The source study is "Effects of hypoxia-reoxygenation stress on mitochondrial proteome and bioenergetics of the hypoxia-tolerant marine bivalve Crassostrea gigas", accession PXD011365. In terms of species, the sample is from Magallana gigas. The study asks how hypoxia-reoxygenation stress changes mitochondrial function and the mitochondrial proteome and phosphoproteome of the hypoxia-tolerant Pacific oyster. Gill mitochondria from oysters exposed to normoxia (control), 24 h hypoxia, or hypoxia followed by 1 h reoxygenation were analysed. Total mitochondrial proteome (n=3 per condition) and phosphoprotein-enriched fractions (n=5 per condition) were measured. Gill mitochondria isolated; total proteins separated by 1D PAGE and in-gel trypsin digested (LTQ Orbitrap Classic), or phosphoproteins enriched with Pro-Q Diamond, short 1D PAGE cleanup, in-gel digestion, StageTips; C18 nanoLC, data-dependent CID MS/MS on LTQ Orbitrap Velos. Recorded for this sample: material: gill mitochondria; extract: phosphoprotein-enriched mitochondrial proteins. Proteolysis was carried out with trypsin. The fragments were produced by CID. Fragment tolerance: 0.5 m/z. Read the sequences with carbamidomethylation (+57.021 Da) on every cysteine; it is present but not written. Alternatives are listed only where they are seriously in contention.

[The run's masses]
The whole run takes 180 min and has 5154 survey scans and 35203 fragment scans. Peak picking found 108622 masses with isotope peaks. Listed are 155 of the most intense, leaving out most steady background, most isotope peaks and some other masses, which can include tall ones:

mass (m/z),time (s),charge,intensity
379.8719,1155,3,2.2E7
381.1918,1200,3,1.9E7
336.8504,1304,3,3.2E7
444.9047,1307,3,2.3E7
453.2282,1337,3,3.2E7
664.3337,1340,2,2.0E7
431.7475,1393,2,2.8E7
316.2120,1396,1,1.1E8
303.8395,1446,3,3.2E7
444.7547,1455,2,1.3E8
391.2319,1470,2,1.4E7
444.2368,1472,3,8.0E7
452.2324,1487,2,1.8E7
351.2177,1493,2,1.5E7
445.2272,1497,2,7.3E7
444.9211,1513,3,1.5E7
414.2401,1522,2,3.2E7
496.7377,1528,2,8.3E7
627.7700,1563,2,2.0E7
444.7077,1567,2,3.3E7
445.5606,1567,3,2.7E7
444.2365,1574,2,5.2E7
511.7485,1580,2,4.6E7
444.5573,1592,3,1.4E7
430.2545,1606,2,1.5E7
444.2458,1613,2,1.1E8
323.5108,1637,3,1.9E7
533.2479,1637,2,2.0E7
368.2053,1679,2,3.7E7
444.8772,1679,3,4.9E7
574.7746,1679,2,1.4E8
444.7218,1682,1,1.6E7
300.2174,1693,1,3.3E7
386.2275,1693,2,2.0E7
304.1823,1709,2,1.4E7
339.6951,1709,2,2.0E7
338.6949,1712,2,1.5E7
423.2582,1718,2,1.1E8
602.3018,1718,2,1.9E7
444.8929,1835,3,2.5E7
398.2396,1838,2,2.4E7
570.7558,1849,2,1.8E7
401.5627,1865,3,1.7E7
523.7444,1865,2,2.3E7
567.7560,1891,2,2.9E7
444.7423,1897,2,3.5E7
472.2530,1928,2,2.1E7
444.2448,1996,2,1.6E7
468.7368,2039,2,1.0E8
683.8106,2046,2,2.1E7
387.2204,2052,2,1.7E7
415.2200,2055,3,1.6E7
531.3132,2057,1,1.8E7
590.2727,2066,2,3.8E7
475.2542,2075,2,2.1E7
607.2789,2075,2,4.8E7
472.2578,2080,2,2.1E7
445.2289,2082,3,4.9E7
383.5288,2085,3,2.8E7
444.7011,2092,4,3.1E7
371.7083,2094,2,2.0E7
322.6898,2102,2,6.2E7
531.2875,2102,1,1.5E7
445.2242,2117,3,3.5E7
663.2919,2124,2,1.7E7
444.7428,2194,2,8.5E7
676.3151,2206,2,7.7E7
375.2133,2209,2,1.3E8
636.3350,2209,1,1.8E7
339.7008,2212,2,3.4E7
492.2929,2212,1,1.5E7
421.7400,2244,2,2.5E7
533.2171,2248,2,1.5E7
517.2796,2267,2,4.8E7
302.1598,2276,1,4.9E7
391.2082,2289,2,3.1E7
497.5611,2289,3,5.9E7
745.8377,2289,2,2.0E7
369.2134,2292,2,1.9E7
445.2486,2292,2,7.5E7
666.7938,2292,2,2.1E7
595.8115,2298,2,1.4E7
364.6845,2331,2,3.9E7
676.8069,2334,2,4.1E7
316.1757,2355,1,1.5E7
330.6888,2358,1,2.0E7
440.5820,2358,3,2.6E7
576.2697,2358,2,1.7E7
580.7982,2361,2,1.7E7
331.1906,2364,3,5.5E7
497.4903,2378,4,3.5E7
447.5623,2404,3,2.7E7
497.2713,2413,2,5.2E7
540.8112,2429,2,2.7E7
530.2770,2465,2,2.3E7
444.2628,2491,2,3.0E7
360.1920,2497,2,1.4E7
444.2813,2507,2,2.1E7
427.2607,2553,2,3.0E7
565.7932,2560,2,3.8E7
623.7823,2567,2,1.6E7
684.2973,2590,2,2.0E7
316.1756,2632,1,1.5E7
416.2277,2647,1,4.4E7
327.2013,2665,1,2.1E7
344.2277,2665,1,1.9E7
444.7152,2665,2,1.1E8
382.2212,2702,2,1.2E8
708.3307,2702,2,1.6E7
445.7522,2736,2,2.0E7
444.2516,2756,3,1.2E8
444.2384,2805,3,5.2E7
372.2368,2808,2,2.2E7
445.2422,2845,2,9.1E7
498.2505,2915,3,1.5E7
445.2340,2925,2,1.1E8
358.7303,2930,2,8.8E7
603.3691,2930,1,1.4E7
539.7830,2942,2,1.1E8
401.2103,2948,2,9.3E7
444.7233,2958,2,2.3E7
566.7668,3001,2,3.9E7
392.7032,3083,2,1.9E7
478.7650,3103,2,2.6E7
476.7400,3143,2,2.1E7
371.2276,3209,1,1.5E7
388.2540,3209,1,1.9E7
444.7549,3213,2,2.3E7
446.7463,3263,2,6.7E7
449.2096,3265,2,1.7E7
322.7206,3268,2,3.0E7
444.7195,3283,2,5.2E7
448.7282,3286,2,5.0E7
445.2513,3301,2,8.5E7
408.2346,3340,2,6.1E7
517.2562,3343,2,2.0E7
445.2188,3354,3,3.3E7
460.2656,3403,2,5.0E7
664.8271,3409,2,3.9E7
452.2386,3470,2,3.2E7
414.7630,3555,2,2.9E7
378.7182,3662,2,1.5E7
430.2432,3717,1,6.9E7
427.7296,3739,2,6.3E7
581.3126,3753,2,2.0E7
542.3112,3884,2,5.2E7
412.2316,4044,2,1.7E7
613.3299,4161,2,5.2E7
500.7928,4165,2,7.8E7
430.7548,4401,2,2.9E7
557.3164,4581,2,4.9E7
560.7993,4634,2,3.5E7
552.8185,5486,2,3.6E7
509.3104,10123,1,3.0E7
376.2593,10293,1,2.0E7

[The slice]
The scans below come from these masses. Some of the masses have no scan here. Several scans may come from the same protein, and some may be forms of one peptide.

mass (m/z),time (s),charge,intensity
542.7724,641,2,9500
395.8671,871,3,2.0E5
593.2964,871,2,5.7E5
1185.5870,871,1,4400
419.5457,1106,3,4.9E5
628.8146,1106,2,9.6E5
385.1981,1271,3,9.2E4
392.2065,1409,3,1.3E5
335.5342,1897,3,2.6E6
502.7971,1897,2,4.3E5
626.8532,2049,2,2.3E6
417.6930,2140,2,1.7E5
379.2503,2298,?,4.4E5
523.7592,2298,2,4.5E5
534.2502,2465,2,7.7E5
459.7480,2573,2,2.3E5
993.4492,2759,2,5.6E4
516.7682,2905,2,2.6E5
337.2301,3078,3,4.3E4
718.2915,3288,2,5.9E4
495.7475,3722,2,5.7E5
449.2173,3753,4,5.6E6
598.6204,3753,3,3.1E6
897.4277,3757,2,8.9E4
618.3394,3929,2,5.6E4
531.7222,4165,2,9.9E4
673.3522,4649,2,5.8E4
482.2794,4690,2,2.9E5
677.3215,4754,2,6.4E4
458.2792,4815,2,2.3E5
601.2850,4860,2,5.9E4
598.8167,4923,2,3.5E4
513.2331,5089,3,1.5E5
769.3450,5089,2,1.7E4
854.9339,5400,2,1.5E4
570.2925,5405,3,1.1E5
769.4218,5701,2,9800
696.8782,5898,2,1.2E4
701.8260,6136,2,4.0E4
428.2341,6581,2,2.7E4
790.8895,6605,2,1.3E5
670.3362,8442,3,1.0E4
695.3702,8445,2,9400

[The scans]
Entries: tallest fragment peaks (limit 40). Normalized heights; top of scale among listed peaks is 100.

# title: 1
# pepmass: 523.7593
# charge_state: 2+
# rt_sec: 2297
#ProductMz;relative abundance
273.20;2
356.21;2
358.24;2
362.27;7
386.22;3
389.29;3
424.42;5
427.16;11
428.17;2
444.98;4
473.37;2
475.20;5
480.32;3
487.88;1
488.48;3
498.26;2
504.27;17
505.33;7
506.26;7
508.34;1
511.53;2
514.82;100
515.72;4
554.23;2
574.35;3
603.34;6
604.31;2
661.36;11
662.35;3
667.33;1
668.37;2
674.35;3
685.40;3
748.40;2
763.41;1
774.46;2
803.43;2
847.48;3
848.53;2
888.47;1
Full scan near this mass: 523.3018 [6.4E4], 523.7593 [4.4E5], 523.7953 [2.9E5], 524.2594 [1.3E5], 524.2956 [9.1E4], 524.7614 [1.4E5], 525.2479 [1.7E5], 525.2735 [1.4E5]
Explained peaks: 514.82 [p-H2O^2+] | 504.27 [y_4] | 427.16 [b_4-NH3] | 505.33 [y_4 M+1] | 603.34 [y_5] | 389.29 [y_3] | 674.35 [y_6] | 428.17 [b_4-NH3 M+1] | 604.31 [y_5 M+1]
Possible peptides: {"QDEAVDTLR": "99%"}

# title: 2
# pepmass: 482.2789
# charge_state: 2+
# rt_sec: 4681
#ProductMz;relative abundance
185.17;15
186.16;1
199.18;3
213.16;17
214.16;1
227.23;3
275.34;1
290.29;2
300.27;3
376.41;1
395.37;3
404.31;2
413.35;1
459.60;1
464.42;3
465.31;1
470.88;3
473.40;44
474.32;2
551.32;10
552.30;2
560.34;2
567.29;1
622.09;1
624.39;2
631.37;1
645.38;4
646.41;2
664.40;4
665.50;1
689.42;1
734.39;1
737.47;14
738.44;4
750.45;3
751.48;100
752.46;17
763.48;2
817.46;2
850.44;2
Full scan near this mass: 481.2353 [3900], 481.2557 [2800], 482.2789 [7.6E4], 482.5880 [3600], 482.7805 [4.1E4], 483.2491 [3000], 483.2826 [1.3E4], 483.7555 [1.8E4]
Explained peaks: 751.48 [y_6] | 473.40 [p-H2O^2+] | 213.16 [b_2] | 752.46 [y_6 M+1] | 185.17 [a_2] | 551.32 [y_4] | 664.40 [y_5] | 395.37 [b_4-H2O] | 300.27 [b_3] | 404.31 [y_3] | 552.30 [y_4 M+1] | 665.50 [y_5 M+1]
Possible peptides: {"LVSLFEQK": "99%"}

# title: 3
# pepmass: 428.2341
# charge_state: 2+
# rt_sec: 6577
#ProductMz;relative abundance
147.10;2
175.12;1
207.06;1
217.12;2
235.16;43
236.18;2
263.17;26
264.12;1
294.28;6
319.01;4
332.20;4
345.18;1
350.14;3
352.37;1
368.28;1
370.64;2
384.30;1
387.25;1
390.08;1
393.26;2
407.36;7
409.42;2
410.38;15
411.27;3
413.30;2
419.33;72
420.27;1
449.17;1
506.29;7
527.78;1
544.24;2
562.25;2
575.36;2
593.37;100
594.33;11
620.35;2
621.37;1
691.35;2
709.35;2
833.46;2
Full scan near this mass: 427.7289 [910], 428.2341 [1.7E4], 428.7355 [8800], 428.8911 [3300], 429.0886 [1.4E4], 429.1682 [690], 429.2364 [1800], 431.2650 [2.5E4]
Explained peaks: 593.37 [y_5] | 419.33 [p-H2O^2+] | 235.16 [a_2] | 263.17 [b_2] | 594.33 [y_5 M+1] | 407.36 [y_3] | 506.29 [y_4] | 294.28 [y_2] | 332.20 [b_3-H2O] | 350.14 [b_3] | 562.25 [b_5] | 544.24 [b_5-H2O] | 370.64 [y_6^2+]
Possible peptides: {"DFSVIFK": "99%"}

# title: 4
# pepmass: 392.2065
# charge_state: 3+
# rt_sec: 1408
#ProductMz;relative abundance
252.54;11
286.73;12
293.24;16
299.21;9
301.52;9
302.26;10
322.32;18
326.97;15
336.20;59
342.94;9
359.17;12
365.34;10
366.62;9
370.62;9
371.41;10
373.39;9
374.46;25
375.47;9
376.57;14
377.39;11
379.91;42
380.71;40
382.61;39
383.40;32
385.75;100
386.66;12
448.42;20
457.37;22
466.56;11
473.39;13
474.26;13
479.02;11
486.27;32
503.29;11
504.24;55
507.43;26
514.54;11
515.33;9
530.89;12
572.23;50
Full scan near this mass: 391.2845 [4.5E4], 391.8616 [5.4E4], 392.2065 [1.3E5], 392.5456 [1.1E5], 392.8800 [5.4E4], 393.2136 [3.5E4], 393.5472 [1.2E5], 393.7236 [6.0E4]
Explained peaks: nothing assigned
Possible peptides: unassigned

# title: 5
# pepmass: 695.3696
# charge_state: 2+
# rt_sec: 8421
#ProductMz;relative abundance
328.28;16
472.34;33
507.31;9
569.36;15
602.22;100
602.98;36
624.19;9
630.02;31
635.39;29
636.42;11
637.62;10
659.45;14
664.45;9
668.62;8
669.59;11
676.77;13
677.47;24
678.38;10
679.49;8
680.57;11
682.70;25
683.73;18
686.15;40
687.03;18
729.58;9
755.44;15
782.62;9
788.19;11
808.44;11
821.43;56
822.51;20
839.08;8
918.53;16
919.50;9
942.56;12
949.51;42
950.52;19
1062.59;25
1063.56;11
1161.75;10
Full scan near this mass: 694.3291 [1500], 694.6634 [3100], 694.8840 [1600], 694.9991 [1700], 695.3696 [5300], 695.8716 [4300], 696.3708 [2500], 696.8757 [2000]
Explained peaks: 821.43 [y_6] | 949.51 [y_7] | 686.15 [p-H2O^2+] | 472.34 [y_4] | 630.02 [y_10^2+] | 635.39 [y_5] | 1062.59 [y_8] | 822.51 [y_6 M+1] | 950.52 [y_7 M+1] | 328.28 [b_3] | 918.53 [b_7] | 569.36 [b_5] | 755.44 [b_6] | 1063.56 [y_8 M+1] | 636.42 [y_5 M+1] | 1161.75 [y_9] | 919.50 [b_7 M+1]
Possible peptides: {"MPVLQWYPISR": "99%"}

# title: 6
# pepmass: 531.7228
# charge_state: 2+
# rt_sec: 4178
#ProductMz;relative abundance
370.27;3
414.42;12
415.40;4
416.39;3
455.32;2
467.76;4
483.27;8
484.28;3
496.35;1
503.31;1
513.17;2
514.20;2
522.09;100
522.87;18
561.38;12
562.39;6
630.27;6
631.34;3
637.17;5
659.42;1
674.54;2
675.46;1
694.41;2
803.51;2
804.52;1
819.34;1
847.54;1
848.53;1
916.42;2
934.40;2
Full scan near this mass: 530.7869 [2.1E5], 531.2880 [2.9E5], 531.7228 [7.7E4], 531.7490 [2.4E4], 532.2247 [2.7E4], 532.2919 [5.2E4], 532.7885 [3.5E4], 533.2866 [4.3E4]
Explained peaks: 467.76 [y_7^2+] | 934.40 [y_7]
Possible peptides: {"GADCYFAMK": "90%"}

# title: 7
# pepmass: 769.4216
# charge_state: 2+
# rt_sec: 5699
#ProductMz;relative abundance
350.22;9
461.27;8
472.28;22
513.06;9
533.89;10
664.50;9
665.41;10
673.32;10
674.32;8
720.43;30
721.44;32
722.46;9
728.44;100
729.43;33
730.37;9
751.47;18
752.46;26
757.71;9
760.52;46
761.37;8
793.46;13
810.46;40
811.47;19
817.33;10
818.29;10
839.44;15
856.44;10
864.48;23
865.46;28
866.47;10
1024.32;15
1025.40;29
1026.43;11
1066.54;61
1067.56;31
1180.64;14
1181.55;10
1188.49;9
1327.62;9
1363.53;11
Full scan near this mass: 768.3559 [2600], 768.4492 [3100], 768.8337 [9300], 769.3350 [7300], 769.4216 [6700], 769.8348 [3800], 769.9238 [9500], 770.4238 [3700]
Explained peaks: 728.44 [y_7] | 1066.54 [y_10] | 760.52 [p-H2O^2+] | 810.46 [b_7] | 729.43 [y_7 M+1] | 1067.56 [y_10 M+1] | 472.28 [b_4] | 811.47 [b_7 M+1] | 839.44 [y_8-NH3] | 1180.64 [y_11] | 793.46 [b_7-NH3] | 856.44 [y_8] | 665.41 [b_6-NH3] | 533.89 [y_10^2+] | 1181.55 [y_11 M+1] | 1327.62 [y_12] | 664.50 [y_12^2+ or b_6-H2O] | 461.27 [y_4]
Possible peptides: {"PLFNPIQPGIEQGK": "99%"}

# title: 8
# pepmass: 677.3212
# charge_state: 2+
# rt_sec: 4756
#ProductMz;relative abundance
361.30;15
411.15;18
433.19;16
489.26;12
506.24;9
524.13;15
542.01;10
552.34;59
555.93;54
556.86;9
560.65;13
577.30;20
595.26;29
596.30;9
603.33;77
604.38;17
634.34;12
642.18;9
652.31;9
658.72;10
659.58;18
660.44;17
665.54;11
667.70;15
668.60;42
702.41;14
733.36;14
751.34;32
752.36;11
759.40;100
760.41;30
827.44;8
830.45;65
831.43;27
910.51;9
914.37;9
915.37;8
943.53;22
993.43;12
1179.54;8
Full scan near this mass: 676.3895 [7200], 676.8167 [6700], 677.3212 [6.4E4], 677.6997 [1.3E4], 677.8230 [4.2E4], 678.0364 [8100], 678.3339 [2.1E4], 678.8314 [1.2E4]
Explained peaks: 759.40 [y_6] | 603.33 [y_4] | 830.45 [y_7] | 552.34 [y_9^2+] | 668.60 [p-H2O^2+] | 751.34 [b_7] | 760.41 [y_6 M+1] | 595.26 [b_5] | 831.43 [y_7 M+1] | 943.53 [y_8] | 577.30 [b_5-H2O] | 411.15 [b_3] | 604.38 [y_4 M+1] | 361.30 [y_2] | 524.13 [b_4] | 702.41 [y_5] | 733.36 [b_7-H2O] | 489.26 [y_3] | 993.43 [b_9] | 752.36 [b_7 M+1] | 652.31 [b_6] | 596.30 [b_5 M+1] | 506.24 [b_4-H2O] | 1179.54 [b_10]
Possible peptides: {"SYCIAGVNQWR": "99%"}

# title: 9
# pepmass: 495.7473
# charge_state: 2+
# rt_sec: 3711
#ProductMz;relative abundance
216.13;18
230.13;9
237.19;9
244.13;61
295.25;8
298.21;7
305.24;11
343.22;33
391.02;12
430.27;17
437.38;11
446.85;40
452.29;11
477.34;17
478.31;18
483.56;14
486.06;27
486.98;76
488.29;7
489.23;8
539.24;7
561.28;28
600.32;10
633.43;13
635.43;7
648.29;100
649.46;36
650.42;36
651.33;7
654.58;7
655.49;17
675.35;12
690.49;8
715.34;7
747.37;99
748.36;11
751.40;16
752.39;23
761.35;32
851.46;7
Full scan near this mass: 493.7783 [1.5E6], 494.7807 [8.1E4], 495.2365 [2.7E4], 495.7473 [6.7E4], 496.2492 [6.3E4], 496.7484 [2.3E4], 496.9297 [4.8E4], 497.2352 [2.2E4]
Explained peaks: 648.29 [y_6] | 747.37 [y_7] | 486.98 [p-H2O^2+] | 244.13 [b_2] | 649.46 [y_6 M+1] | 343.22 [b_3] | 561.28 [y_5] | 216.13 [a_2] | 430.27 [b_4] | 748.36 [y_7 M+1] | 600.32 [b_6] | 715.34 [b_7]
Possible peptides: {"GWVSGIDEK": "99%"}

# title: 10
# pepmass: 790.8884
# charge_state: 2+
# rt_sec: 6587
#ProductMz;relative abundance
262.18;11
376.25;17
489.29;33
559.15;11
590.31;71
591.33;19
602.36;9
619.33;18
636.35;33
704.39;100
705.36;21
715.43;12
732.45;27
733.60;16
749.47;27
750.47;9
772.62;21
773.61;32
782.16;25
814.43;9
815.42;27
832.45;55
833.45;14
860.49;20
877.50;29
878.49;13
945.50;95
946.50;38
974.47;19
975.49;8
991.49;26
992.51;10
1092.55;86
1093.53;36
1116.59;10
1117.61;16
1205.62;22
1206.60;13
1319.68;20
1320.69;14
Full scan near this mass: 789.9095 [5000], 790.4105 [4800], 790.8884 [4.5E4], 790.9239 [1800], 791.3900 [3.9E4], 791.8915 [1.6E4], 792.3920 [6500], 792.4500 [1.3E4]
Explained peaks: 704.39 [y_7] | 945.50 [y_9] | 1092.55 [y_10] | 590.31 [y_6] | 832.45 [y_8] | 946.50 [y_9 M+1] | 1093.53 [y_10 M+1] | 636.35 [b_5] | 489.29 [b_4] | 877.50 [b_7] | 749.47 [b_6] | 815.42 [y_8-NH3] | 732.45 [b_6-NH3] | 991.49 [b_8] | 782.16 [p-H2O^2+] | 1205.62 [y_11] | 705.36 [y_7 M+1] | 1319.68 [y_12] | 860.49 [b_7-NH3] | 974.47 [b_8-NH3] | 591.33 [y_6 M+1] | 619.33 [b_5-NH3] | 376.25 [b_3] | 733.60 [b_6-NH3 M+1] | 1320.69 [y_12 M+1] | 833.45 [y_8 M+1] | 878.49 [b_7 M+1] | 1206.60 [y_11 M+1] | 262.18 [b_2] | 992.51 [b_8 M+1] | 750.47 [b_6 M+1] | 814.43 [y_8-H2O] | 975.49 [b_8-NH3 M+1]
Possible peptides: {"NFNLFLQNPSSDGK": "99%"}

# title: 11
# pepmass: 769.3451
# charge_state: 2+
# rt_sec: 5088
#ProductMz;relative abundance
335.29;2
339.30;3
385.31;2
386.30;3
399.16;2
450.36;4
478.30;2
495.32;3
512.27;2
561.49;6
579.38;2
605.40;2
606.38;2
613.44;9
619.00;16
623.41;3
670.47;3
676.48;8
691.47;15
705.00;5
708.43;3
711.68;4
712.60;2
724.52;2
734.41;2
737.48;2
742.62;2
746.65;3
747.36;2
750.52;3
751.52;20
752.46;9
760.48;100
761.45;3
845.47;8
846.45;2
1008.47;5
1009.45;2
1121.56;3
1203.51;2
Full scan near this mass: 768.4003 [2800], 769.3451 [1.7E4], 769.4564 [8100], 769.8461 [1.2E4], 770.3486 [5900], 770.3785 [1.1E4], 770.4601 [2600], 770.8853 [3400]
Explained peaks: 760.48 [p-H2O^2+] | 619.00 [y_10^2+] | 691.47 [y_6-NH3] | 845.47 [y_7] | 705.00 [y_12^2+] | 1008.47 [y_8] | 708.43 [y_6] | 1121.56 [y_9] | 846.45 [y_7 M+1] | 579.38 [y_5] | 512.27 [b_5-H2O] | 399.16 [b_4-H2O] | 1203.51 [b_10] | 335.29 [y_3] | 1009.45 [y_8 M+1]
Possible peptides: {"EGN(+0.98)DLYHEMITSK": "98%"}

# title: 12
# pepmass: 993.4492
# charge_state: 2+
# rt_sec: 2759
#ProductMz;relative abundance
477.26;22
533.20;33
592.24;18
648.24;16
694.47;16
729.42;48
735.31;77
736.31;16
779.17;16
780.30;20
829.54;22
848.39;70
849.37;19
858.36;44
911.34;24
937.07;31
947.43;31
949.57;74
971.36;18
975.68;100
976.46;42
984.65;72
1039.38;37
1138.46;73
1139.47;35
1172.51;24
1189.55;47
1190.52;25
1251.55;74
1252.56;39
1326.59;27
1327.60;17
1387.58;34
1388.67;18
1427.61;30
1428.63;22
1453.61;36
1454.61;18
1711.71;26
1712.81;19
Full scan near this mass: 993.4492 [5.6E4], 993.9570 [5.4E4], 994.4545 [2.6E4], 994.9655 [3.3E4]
Explained peaks: 735.31 [y_6] | 1251.55 [b_11] | 1138.46 [b_10] | 984.65 [p-H2O^2+] | 848.39 [y_7] | 1189.55 [y_10] | 1252.56 [b_11 M+1] | 1039.38 [b_9] | 1453.61 [b_13] | 1139.47 [b_10 M+1] | 533.20 [y_4] | 937.07 [y_16^2+] | 947.43 [y_8] | 1427.61 [y_12] | 1326.59 [y_11] | 1711.71 [b_15] | 1190.52 [y_10 M+1] | 911.34 [b_8] | 1172.51 [y_10-NH3] | 1428.63 [y_12 M+1] | 829.54 [y_14^2+] | 780.30 [b_7-NH3] | 849.37 [y_7 M+1] | 1712.81 [b_15 M+1] | 1454.61 [b_13 M+1] | 1327.60 [y_11 M+1] | 648.24 [y_5] | 736.31 [y_6 M+1] | 779.17 [y_13^2+ or b_7-H2O]
Possible peptides: {"(+42.01)-ATNTETHNQVLSDEEQK": "90%"}

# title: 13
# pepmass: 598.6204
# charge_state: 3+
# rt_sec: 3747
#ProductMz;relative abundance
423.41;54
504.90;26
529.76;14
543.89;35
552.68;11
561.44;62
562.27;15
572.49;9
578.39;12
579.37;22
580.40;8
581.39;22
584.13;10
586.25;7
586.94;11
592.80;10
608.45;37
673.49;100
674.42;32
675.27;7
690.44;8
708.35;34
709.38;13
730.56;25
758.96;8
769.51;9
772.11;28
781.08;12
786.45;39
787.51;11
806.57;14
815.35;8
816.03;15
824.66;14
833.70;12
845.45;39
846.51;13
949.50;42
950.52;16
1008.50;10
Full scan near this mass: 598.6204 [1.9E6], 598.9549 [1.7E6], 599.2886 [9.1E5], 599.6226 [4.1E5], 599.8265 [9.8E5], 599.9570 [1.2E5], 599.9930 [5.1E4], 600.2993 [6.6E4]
Against scan 11, this peptide measures about 256.16 Da heavier. Recurring here: scan 11's y_5, y_6, y_7 and y_8.
Explained peaks: 561.44 [y_9^2+] | 423.41 [y_7^2+] | 949.50 [b_8] | 845.45 [y_7] | 786.45 [b_7] | 608.45 [b_10^2+] | 543.89 [b_9^2+] | 708.35 [y_6] | 772.11 [b_13-H2O^2+] | 504.90 [y_8^2+] | 730.56 [b_12^2+] | 579.37 [y_5] | 950.52 [b_8 M+1] | 824.66 [b_14^2+] | 709.38 [y_6 M+1] | 846.51 [y_7 M+1] | 781.08 [b_13^2+] | 787.51 [b_7 M+1] | 592.80 [p-H2O^3+] | 1008.50 [y_8] | 815.35 [b_14-H2O^2+] | 580.40 [y_5 M+1] | 690.44 [y_6-H2O]
Possible peptides: {"TREGNDLYHEMITSK": "99%"}

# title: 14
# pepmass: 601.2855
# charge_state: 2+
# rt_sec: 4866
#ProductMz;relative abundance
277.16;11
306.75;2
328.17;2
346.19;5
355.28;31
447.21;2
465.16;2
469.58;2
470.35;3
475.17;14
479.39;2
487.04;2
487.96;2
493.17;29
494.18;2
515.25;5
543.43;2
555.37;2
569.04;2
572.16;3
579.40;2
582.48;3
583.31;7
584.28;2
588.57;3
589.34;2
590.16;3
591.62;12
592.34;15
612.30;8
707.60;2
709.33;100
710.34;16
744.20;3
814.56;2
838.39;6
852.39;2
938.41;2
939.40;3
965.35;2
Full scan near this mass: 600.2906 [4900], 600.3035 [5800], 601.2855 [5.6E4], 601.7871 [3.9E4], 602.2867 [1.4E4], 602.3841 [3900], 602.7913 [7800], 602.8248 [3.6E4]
Explained peaks: 709.33 [y_6] | 355.28 [y_6^2+] | 493.17 [b_4] | 710.34 [y_6 M+1] | 592.34 [p-H2O^2+] | 475.17 [b_4-H2O] | 612.30 [y_5] | 838.39 [y_7] | 346.19 [b_3-H2O] | 515.25 [y_4] | 590.16 [b_5] | 572.16 [b_5-H2O] | 494.18 [b_4 M+1] | 306.75 [y_5^2+]
Possible peptides: {"ESFEPPPGWR": "90%"}

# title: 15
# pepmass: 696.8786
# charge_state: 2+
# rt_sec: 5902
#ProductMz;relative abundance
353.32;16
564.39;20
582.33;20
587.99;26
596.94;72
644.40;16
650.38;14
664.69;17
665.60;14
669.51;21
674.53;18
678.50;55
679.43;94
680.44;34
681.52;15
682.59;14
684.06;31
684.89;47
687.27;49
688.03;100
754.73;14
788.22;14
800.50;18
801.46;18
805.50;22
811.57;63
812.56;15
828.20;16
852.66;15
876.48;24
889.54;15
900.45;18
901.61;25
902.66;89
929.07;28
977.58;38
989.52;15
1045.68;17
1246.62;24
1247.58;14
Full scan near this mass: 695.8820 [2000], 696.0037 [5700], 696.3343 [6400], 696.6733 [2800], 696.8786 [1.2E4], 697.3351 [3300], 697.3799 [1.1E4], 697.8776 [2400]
Explained peaks: 688.03 [p-H2O^2+] | 977.58 [y_9] | 876.48 [y_8] | 1246.62 [b_13] | 805.50 [y_7] | 801.46 [b_9] | 644.40 [y_13-H2O^2+] | 1247.58 [b_13 M+1]
Possible peptides: {"SGASLTANVLQGFK": "90%"}

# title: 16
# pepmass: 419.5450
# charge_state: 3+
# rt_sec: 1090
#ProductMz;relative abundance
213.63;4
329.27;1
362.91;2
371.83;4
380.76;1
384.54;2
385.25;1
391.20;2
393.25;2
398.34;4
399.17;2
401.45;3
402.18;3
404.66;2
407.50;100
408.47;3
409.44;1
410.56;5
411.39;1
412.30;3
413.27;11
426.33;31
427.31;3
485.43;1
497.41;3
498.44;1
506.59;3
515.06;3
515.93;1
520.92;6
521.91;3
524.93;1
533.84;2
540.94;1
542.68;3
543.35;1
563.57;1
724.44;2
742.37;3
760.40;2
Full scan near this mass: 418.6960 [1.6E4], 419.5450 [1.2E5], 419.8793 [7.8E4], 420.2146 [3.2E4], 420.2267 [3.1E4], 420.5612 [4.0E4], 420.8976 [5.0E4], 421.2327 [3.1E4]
Explained peaks: 407.50 [y_9^2+] | 426.33 [y_4] | 413.27 [p-H2O^3+] | 427.31 [y_4 M+1] | 760.40 [b_9]
Possible peptides: {"ATAEAAASSAPPGR": "85%", "something else": "15%"}

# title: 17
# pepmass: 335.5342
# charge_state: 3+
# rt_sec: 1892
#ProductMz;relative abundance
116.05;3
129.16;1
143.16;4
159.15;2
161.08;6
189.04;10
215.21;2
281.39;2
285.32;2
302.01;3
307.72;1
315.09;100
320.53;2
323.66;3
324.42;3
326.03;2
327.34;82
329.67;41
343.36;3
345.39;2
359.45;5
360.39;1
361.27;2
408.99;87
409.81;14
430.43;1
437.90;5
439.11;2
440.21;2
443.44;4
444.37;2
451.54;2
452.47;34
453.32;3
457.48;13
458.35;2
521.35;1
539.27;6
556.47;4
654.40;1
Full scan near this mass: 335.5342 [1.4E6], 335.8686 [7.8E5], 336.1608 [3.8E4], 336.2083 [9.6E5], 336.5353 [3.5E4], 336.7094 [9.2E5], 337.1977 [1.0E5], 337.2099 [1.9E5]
Explained peaks: 408.99 [y_7^2+] | 329.67 [p-H2O^3+] | 452.47 [y_8^2+] | 189.04 [b_2] | 161.08 [a_2] | 359.45 [y_6^2+] | 302.01 [y_8^3+]
Possible peptides: {"TSVRPGFIK": "90%"}

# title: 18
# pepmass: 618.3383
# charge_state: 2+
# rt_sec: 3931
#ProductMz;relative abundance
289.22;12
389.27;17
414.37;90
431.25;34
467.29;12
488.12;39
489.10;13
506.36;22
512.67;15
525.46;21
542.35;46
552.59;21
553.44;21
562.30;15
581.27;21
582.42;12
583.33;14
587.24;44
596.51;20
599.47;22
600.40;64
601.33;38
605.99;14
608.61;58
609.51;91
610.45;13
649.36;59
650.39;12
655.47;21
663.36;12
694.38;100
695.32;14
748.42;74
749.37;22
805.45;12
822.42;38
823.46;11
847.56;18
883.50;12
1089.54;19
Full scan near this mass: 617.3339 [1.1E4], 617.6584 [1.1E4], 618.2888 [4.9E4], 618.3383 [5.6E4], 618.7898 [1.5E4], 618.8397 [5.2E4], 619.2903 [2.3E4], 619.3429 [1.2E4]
Explained peaks: 694.38 [b_7] | 609.51 [p-H2O^2+] | 414.37 [y_4] | 542.35 [y_5] | 822.42 [b_8] | 506.36 [y_10^2+] | 581.27 [b_6] | 655.47 [y_6] | 1089.54 [b_11] | 695.32 [b_7 M+1] | 467.29 [b_5] | 805.45 [b_8-NH3] | 883.50 [y_9] | 823.46 [b_8 M+1]
Possible peptides: {"(-17.03)-QLQGGNIQPVAK": "98%"}

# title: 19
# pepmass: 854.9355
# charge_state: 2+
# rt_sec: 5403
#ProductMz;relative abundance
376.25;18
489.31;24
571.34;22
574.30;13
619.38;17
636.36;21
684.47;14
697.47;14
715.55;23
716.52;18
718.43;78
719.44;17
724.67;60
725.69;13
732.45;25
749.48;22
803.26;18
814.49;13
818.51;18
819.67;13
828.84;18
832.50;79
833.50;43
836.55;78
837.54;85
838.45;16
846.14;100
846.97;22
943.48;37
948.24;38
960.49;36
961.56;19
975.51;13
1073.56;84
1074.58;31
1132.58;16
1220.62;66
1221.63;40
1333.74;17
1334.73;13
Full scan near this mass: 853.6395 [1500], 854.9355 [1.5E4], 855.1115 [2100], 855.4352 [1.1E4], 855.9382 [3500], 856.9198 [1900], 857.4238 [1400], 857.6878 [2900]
Relative to scan 10, the neutral mass is about 128.09 Da heavier. The peaks in common include scan 10's b_3, b_4, b_5 and b_6. Shifted by that mass: scan 10's y_6 to 718.43 (y_7 here), y_7 to 832.50 (y_8 here), y_8 to 960.49 (y_9 here), y_9 to 1073.56 (y_10 here), y_10 to 1220.62 (y_11 here).
Explained peaks: 846.14 [p-H2O^2+] | 1073.56 [y_10] | 832.50 [y_8] | 718.43 [y_7] | 1220.62 [y_11] | 724.67 [y_13^2+] | 833.50 [y_8 M+1] | 1221.63 [y_11 M+1] | 943.48 [y_9-NH3] | 960.49 [y_9] | 1074.58 [y_10 M+1] | 732.45 [b_6-NH3] | 489.31 [b_4] | 715.55 [y_13-H2O^2+] | 749.48 [b_6] | 636.36 [b_5] | 961.56 [y_9 M+1] | 376.25 [b_3] | 619.38 [b_5-NH3] | 719.44 [y_7 M+1] | 1333.74 [y_12] | 814.49 [y_8-H2O] | 1334.73 [y_12 M+1]
Possible peptides: {"NFNLFLQNPSSDGKK": "99%"}

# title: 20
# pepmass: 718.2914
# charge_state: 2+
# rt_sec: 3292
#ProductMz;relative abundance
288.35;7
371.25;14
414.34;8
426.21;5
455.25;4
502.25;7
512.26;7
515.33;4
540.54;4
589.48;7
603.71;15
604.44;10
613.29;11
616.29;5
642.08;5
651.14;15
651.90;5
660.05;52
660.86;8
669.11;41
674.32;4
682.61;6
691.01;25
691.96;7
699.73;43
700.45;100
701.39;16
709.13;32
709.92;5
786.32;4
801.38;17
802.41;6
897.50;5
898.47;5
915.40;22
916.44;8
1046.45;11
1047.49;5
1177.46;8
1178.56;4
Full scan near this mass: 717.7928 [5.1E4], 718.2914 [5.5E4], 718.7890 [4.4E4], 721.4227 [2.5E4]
Explained peaks: nothing assigned
Possible peptides: unidentified

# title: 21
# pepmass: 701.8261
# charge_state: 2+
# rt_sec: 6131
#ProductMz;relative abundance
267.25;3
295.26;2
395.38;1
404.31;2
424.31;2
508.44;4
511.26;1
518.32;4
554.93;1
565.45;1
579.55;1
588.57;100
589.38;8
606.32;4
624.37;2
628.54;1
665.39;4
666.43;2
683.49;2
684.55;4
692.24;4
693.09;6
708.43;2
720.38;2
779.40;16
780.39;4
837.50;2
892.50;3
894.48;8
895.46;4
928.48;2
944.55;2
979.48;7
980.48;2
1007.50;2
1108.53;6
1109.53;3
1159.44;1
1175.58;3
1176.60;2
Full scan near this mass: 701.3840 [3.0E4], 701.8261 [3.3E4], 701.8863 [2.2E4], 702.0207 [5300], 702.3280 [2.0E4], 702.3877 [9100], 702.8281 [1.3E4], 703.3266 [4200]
Explained peaks: 779.40 [y_6] | 979.48 [y_8] | 1108.53 [y_9] | 693.09 [p-H2O^2+] | 665.39 [y_5] | 780.39 [y_6 M+1] | 606.32 [b_5-H2O] | 518.32 [y_4] | 267.25 [a_2] | 892.50 [y_7] | 1109.53 [y_9 M+1] | 980.48 [y_8 M+1] | 295.26 [b_2] | 720.38 [b_6-H2O] | 624.37 [b_5] | 666.43 [y_5 M+1] | 511.26 [b_4]
Possible peptides: {"FFESINFNCPK": "99%"}

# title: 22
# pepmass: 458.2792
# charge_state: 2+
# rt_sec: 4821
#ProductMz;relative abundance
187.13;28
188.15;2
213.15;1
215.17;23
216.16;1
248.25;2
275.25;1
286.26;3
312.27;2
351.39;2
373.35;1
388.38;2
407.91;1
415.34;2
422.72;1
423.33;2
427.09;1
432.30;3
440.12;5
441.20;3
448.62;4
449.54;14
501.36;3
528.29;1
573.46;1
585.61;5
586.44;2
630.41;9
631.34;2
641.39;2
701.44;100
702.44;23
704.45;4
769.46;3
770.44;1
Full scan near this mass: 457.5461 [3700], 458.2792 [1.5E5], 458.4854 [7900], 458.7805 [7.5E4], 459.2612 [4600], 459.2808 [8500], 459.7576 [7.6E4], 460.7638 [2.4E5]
Explained peaks: 701.44 [y_6] | 187.13 [a_2] | 702.44 [y_6 M+1] | 215.17 [b_2] | 449.54 [p-H2O^2+] | 630.41 [y_5] | 286.26 [b_3] | 769.46 [b_7] | 501.36 [y_4] | 388.38 [y_3] | 641.39 [b_6] | 631.34 [y_5 M+1] | 528.29 [b_5] | 770.44 [b_7 M+1]
Possible peptides: {"TLAELLQK": "99%"}

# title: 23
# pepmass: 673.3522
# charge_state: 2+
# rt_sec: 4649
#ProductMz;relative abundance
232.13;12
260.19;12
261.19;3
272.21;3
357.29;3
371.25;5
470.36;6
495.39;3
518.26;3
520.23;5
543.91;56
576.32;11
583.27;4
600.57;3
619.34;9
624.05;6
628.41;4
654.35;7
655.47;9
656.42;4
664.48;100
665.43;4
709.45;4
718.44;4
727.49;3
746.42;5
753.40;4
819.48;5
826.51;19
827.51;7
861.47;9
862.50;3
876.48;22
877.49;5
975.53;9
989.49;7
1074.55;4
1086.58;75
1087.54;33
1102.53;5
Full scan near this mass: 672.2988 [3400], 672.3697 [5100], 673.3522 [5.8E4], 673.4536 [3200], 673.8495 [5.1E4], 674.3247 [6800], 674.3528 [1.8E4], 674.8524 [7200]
Explained peaks: 664.48 [p-H2O^2+] | 576.32 [y_5] | 861.47 [y_8] | 989.49 [y_9] | 654.35 [b_6-NH3] | 746.42 [y_7] | 1102.53 [y_10] | 583.27 [b_5-NH3] | 753.40 [b_7-NH3] | 495.39 [y_9^2+] | 357.29 [b_3] | 862.50 [y_8 M+1]
Possible peptides: {"KDIQDAVNEVSK": "90%"}

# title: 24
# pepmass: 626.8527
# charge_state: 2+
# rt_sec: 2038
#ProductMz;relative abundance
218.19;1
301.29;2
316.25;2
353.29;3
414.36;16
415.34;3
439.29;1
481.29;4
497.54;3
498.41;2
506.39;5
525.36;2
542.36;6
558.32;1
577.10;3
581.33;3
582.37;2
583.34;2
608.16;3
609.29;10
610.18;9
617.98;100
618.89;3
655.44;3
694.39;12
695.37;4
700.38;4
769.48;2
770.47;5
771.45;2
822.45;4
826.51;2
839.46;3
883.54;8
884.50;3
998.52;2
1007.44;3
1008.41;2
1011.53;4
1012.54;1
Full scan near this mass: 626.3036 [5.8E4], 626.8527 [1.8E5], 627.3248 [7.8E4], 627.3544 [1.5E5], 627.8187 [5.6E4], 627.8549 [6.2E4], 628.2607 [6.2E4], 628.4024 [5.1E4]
Compared with scan 18, the neutral mass is about 17.03 Da heavier. The peaks in common include scan 18's y_4, y_5, y_6, y_9 and y_10^2+. Moved by the same mass: scan 18's b_8 to 839.46.
Explained peaks: 617.98 [p-H2O^2+] | 414.36 [y_4] | 694.39 [b_7-NH3] | 883.54 [y_9] | 542.36 [y_5] | 506.39 [y_10^2+] | 1011.53 [y_10] | 822.45 [b_8-NH3] | 695.37 [b_7-NH3 M+1] | 839.46 [b_8] | 884.50 [y_9 M+1] | 415.34 [y_4 M+1] | 581.33 [b_6-NH3] | 655.44 [y_6] | 353.29 [b_3-NH3] | 769.48 [y_7] | 525.36 [y_5-NH3] | 218.19 [y_2] | 1012.54 [y_10 M+1]
Possible peptides: {"QLQGGNIQPVAK": "99%"}

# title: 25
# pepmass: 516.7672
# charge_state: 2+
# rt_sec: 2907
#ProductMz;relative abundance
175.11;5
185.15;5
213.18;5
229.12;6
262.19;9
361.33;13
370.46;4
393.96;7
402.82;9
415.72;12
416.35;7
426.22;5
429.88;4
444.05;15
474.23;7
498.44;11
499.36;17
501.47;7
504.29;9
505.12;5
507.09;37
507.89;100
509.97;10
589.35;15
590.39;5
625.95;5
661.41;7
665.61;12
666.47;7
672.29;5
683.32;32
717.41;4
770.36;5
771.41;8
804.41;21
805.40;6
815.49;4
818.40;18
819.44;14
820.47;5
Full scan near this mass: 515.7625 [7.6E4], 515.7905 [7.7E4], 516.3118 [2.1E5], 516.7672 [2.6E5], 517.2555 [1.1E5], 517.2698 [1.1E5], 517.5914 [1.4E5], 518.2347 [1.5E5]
Explained peaks: 507.89 [p-H2O^2+] | 804.41 [y_7] | 589.35 [y_5] | 361.33 [y_3] | 262.19 [y_2] | 402.82 [y_7^2+] | 771.41 [b_7] | 474.23 [y_4] | 229.12 [b_2] | 805.40 [y_7 M+1] | 590.39 [y_5 M+1] | 672.29 [b_6] | 426.22 [b_4-H2O] | 175.11 [y_1] | 717.41 [y_6]
Possible peptides: {"LDSQDIVSR": "99%"}

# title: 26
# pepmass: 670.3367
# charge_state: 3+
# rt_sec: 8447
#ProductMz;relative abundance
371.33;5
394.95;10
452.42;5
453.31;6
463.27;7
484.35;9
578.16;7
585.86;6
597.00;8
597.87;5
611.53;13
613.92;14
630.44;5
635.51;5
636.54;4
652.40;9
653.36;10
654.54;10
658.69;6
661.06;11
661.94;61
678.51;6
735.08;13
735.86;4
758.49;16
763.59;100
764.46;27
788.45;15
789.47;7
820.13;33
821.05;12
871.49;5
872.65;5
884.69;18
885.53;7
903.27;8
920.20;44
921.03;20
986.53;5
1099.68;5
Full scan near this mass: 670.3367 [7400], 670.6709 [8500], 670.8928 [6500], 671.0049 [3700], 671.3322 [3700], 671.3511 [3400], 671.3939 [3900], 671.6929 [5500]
Explained peaks: nothing assigned
Possible peptides: unassigned

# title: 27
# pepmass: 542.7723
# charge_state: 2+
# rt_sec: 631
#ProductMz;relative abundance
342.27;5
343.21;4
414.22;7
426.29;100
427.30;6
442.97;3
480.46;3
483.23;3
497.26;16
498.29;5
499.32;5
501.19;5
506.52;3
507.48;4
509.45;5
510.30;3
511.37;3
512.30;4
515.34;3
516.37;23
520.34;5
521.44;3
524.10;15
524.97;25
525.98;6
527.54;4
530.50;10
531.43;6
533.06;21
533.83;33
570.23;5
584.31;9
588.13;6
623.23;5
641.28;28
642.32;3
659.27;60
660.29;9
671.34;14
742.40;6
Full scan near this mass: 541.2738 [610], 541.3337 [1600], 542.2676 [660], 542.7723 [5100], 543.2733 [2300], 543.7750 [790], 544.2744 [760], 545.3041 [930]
Explained peaks: 426.29 [y_4] | 659.27 [b_8] | 533.83 [p-H2O^2+] | 641.28 [b_8-H2O] | 497.26 [y_5] | 671.34 [y_7] | 660.29 [b_8 M+1] | 584.31 [y_6] | 414.22 [b_5] | 427.30 [y_4 M+1] | 742.40 [y_8] | 570.23 [b_7-H2O] | 498.29 [y_5 M+1] | 501.19 [b_6] | 343.21 [b_4] | 483.23 [b_6-H2O] | 642.32 [b_8-H2O M+1]
Possible peptides: {"AEAAASSAPPGR": "99%"}

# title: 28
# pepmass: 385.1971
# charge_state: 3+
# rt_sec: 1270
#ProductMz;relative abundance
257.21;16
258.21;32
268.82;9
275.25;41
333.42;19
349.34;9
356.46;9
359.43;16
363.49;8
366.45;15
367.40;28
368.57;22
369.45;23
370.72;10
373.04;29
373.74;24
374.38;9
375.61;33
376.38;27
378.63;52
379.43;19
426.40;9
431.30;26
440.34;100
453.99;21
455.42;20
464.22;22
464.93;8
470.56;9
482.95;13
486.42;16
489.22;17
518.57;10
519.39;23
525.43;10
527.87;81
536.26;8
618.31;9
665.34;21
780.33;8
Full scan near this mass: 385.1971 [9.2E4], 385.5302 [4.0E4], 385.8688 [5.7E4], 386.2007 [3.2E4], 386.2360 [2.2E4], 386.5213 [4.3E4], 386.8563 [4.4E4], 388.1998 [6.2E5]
Explained peaks: 440.34 [b_8^2+] | 527.87 [y_9^2+] | 275.25 [y_2] | 665.34 [b_6] | 333.42 [b_6^2+ or y_8^3+] | 489.22 [y_4] | 257.21 [y_2-H2O] | 268.82 [b_5^2+] | 374.38 [y_6^2+] | 618.31 [y_5] | 536.26 [b_5]
Possible peptides: {"VGHIEEVDQK": "90%"}

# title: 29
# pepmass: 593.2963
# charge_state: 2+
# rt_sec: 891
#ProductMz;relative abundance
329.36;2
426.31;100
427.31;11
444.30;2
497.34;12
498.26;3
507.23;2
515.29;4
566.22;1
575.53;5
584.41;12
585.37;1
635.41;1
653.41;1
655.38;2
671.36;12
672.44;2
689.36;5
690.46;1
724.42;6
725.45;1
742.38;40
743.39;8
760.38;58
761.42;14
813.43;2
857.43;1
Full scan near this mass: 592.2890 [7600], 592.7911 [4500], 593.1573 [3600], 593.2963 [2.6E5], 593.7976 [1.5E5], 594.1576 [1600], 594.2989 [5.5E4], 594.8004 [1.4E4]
Compared with scan 27, the neutral mass is about 101.05 Da heavier. Recurring here: scan 27's y_4, y_5, y_7 and y_8. Shifted by that mass: that scan's b_4 to 444.30 (b_5 here), b_5 to 515.29 (b_6 here), b_8 to 760.38 (b_9 here).
Explained peaks: 426.31 [y_4] | 760.38 [b_9] | 742.38 [y_8] | 761.42 [b_9 M+1] | 497.34 [y_5] | 671.36 [y_7] | 427.31 [y_4 M+1] | 743.39 [y_8 M+1] | 724.42 [y_8-H2O] | 689.36 [b_8] | 515.29 [b_6] | 498.26 [y_5 M+1] | 672.44 [y_7 M+1] | 444.30 [b_5] | 857.43 [b_10] | 690.46 [b_8 M+1]
Possible peptides: {"TAEAAASSAPPGR": "99%"}

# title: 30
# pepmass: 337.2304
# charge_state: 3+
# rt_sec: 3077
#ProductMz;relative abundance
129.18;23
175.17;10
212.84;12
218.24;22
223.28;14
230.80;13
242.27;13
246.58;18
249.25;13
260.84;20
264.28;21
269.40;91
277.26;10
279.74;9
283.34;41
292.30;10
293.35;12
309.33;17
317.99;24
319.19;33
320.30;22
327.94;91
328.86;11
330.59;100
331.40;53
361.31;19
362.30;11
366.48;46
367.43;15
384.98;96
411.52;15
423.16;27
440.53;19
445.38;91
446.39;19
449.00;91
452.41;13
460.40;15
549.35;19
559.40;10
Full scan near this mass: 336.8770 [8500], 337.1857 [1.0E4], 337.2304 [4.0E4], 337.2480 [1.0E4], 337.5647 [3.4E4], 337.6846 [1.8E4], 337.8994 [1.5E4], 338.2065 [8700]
Explained peaks: 384.98 [y_7^2+] | 445.38 [y_4] | 449.00 [y_8^2+] | 283.34 [b_5^2+] | 129.18 [y_1-H2O] | 218.24 [y_2] | 446.39 [y_4 M+1] | 223.28 [y_4^2+] | 242.27 [b_2] | 452.41 [b_4] | 279.74 [y_5^2+]
Possible peptides: {"IKPLINIAK": "99%"}

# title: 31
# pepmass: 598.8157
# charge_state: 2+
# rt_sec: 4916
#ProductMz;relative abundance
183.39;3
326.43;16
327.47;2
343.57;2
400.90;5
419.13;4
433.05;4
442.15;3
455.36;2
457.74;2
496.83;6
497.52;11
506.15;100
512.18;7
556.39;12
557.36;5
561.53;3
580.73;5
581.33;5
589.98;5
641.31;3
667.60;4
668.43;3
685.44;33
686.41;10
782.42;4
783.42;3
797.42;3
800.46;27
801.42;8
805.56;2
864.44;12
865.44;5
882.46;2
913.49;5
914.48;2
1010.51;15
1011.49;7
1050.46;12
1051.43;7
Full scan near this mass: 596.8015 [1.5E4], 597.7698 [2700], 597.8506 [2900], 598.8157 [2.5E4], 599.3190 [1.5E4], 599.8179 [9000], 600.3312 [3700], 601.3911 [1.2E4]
Explained peaks: 506.15 [y_9^2+] | 685.44 [y_6] | 800.46 [y_7] | 1010.51 [y_9] | 556.39 [y_5] | 1050.46 [b_10] | 686.41 [y_6 M+1] | 801.42 [y_7 M+1] | 1011.49 [y_9 M+1] | 1051.43 [b_10 M+1] | 512.18 [b_5] | 400.90 [y_7^2+] | 913.49 [y_8] | 557.36 [y_5 M+1] | 589.98 [p-H2O^2+] | 782.42 [y_7-H2O] | 641.31 [b_6] | 797.42 [b_7] | 914.48 [y_8 M+1]
Possible peptides: {"GEPIDERGPVK": "99%"}

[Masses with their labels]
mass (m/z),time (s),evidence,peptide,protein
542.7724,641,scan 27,AEAAASSAPPGR,ATP synthase subunit beta (A0A8W8M9U1)
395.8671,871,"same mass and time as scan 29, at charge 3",TAEAAASSAPPGR,ATP synthase subunit beta (A0A8W8M9U1)
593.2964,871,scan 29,TAEAAASSAPPGR,ATP synthase subunit beta (A0A8W8M9U1)
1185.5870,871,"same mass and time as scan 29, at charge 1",TAEAAASSAPPGR,ATP synthase subunit beta (A0A8W8M9U1)
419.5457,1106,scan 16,ATAEAAASSAPPGR,ATP synthase subunit beta (A0A8W8M9U1)
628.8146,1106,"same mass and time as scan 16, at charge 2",ATAEAAASSAPPGR,ATP synthase subunit beta (A0A8W8M9U1)
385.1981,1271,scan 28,VGHIEEVDQK,ATP synthase subunit beta (A0A8W8M9U1)
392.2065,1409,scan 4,unassigned,-
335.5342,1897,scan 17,TSVRPGFIK,HSac2 domain-containing protein (K1PH90)
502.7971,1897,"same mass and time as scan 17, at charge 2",TSVRPGFIK,HSac2 domain-containing protein (K1PH90)
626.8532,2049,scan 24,QLQGGNIQPVAK,C2 domain-containing protein (A0A8W8J0S9)
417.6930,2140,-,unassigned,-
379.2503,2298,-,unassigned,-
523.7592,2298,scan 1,QDEAVDTLR,Disintegrin domain-containing protein (A0A8W8KXW3)
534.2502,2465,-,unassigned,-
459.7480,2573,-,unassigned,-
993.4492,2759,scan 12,(+42.01)-ATNTETHNQVLSDEEQK,HSac2 domain-containing protein (K1PH90)
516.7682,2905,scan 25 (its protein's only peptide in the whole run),LDSQDIVSR,Phosphofurin acidic cluster sorting protein 2 (A0A8W8IEZ0) (rests on one peptide)
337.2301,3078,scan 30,IKPLINIAK,C2 domain-containing protein (A0A8W8J0S9)
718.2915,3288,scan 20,unassigned,-
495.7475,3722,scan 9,GWVSGIDEK,C2 domain-containing protein (A0A8W8J0S9)
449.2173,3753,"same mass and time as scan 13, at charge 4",TREGNDLYHEMITSK,ATP synthase subunit beta (A0A8W8M9U1)
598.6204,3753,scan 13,TREGNDLYHEMITSK,ATP synthase subunit beta (A0A8W8M9U1)
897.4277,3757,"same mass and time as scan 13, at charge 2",TREGNDLYHEMITSK,ATP synthase subunit beta (A0A8W8M9U1)
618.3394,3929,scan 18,(-17.03)-QLQGGNIQPVAK,C2 domain-containing protein (A0A8W8J0S9)
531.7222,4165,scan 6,GADCYFAMK,C2 domain-containing protein (A0A8W8J0S9)
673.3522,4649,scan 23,KDIQDAVNEVSK,Protein tweety homolog (A0A8W8MD49)
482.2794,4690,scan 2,LVSLFEQK,C2 domain-containing protein (A0A8W8J0S9)
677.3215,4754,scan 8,SYCIAGVNQWR,C2 domain-containing protein (A0A8W8J0S9)
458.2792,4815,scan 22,TLAELLQK,AB hydrolase-1 domain-containing protein (A0A8W8KUF1)
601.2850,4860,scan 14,ESFEPPPGWR,C2 domain-containing protein (A0A8W8J0S9)
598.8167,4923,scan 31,GEPIDERGPVK,ATP synthase subunit beta (A0A8W8M9U1)
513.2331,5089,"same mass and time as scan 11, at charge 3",EGN(+0.98)DLYHEMITSK,ATP synthase subunit beta (A0A8W8M9U1)
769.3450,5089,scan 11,EGN(+0.98)DLYHEMITSK,ATP synthase subunit beta (A0A8W8M9U1)
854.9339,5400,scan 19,NFNLFLQNPSSDGKK,Chloride intracellular channel exc-4 (K1R973)
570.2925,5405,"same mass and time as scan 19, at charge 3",NFNLFLQNPSSDGKK,Chloride intracellular channel exc-4 (K1R973)
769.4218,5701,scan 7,PLFNPIQPGIEQGK,C2 domain-containing protein (A0A8W8J0S9)
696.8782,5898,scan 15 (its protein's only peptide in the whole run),SGASLTANVLQGFK,"Reticulon-4-interacting protein 1-like protein, mitochondrial (K1Q3I0) (rests on one peptide)"
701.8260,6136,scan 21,FFESINFNCPK,Chloride intracellular channel exc-4 (K1R973)
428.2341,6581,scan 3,DFSVIFK,3-hydroxyisobutyrate dehydrogenase (K1PR93)
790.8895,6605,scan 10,NFNLFLQNPSSDGK,Chloride intracellular channel exc-4 (K1R973)
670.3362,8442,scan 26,unassigned,-
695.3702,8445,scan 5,MPVLQWYPISR,C2 domain-containing protein (A0A8W8J0S9)

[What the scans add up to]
- Scans 2, 5, 6, 7, 8, 9, 14, 18, 24 and 30: 9 peptides of C2 domain-containing protein (A0A8W8J0S9, Magallana gigas). These scans cover residues 224-235, 971-980, 1154-1162, 1297-1307, 1503-1511, 1738-1748, 1825-1838, 1898-1906 and 2013-2020 of its 2135 residues.
- Scans 10, 19 and 21: 3 peptides of Chloride intracellular channel exc-4 (CGI_10017823, K1R973, Magallana gigas). These scans cover residues 112-122 and 143-157 of its 292 residues.
- Scans 11, 13, 16, 27, 28, 29 and 31: 7 peptides of ATP synthase subunit beta (A0A8W8M9U1, Magallana gigas). These scans cover residues 47-60, 147-157, 238-252 and 508-517 of its 526 residues.
- Scans 12 and 17: 2 peptides of HSac2 domain-containing protein (CGI_10014127, K1PH90, Magallana gigas). These scans cover residues 2-18 and 70-78 of its 294 residues.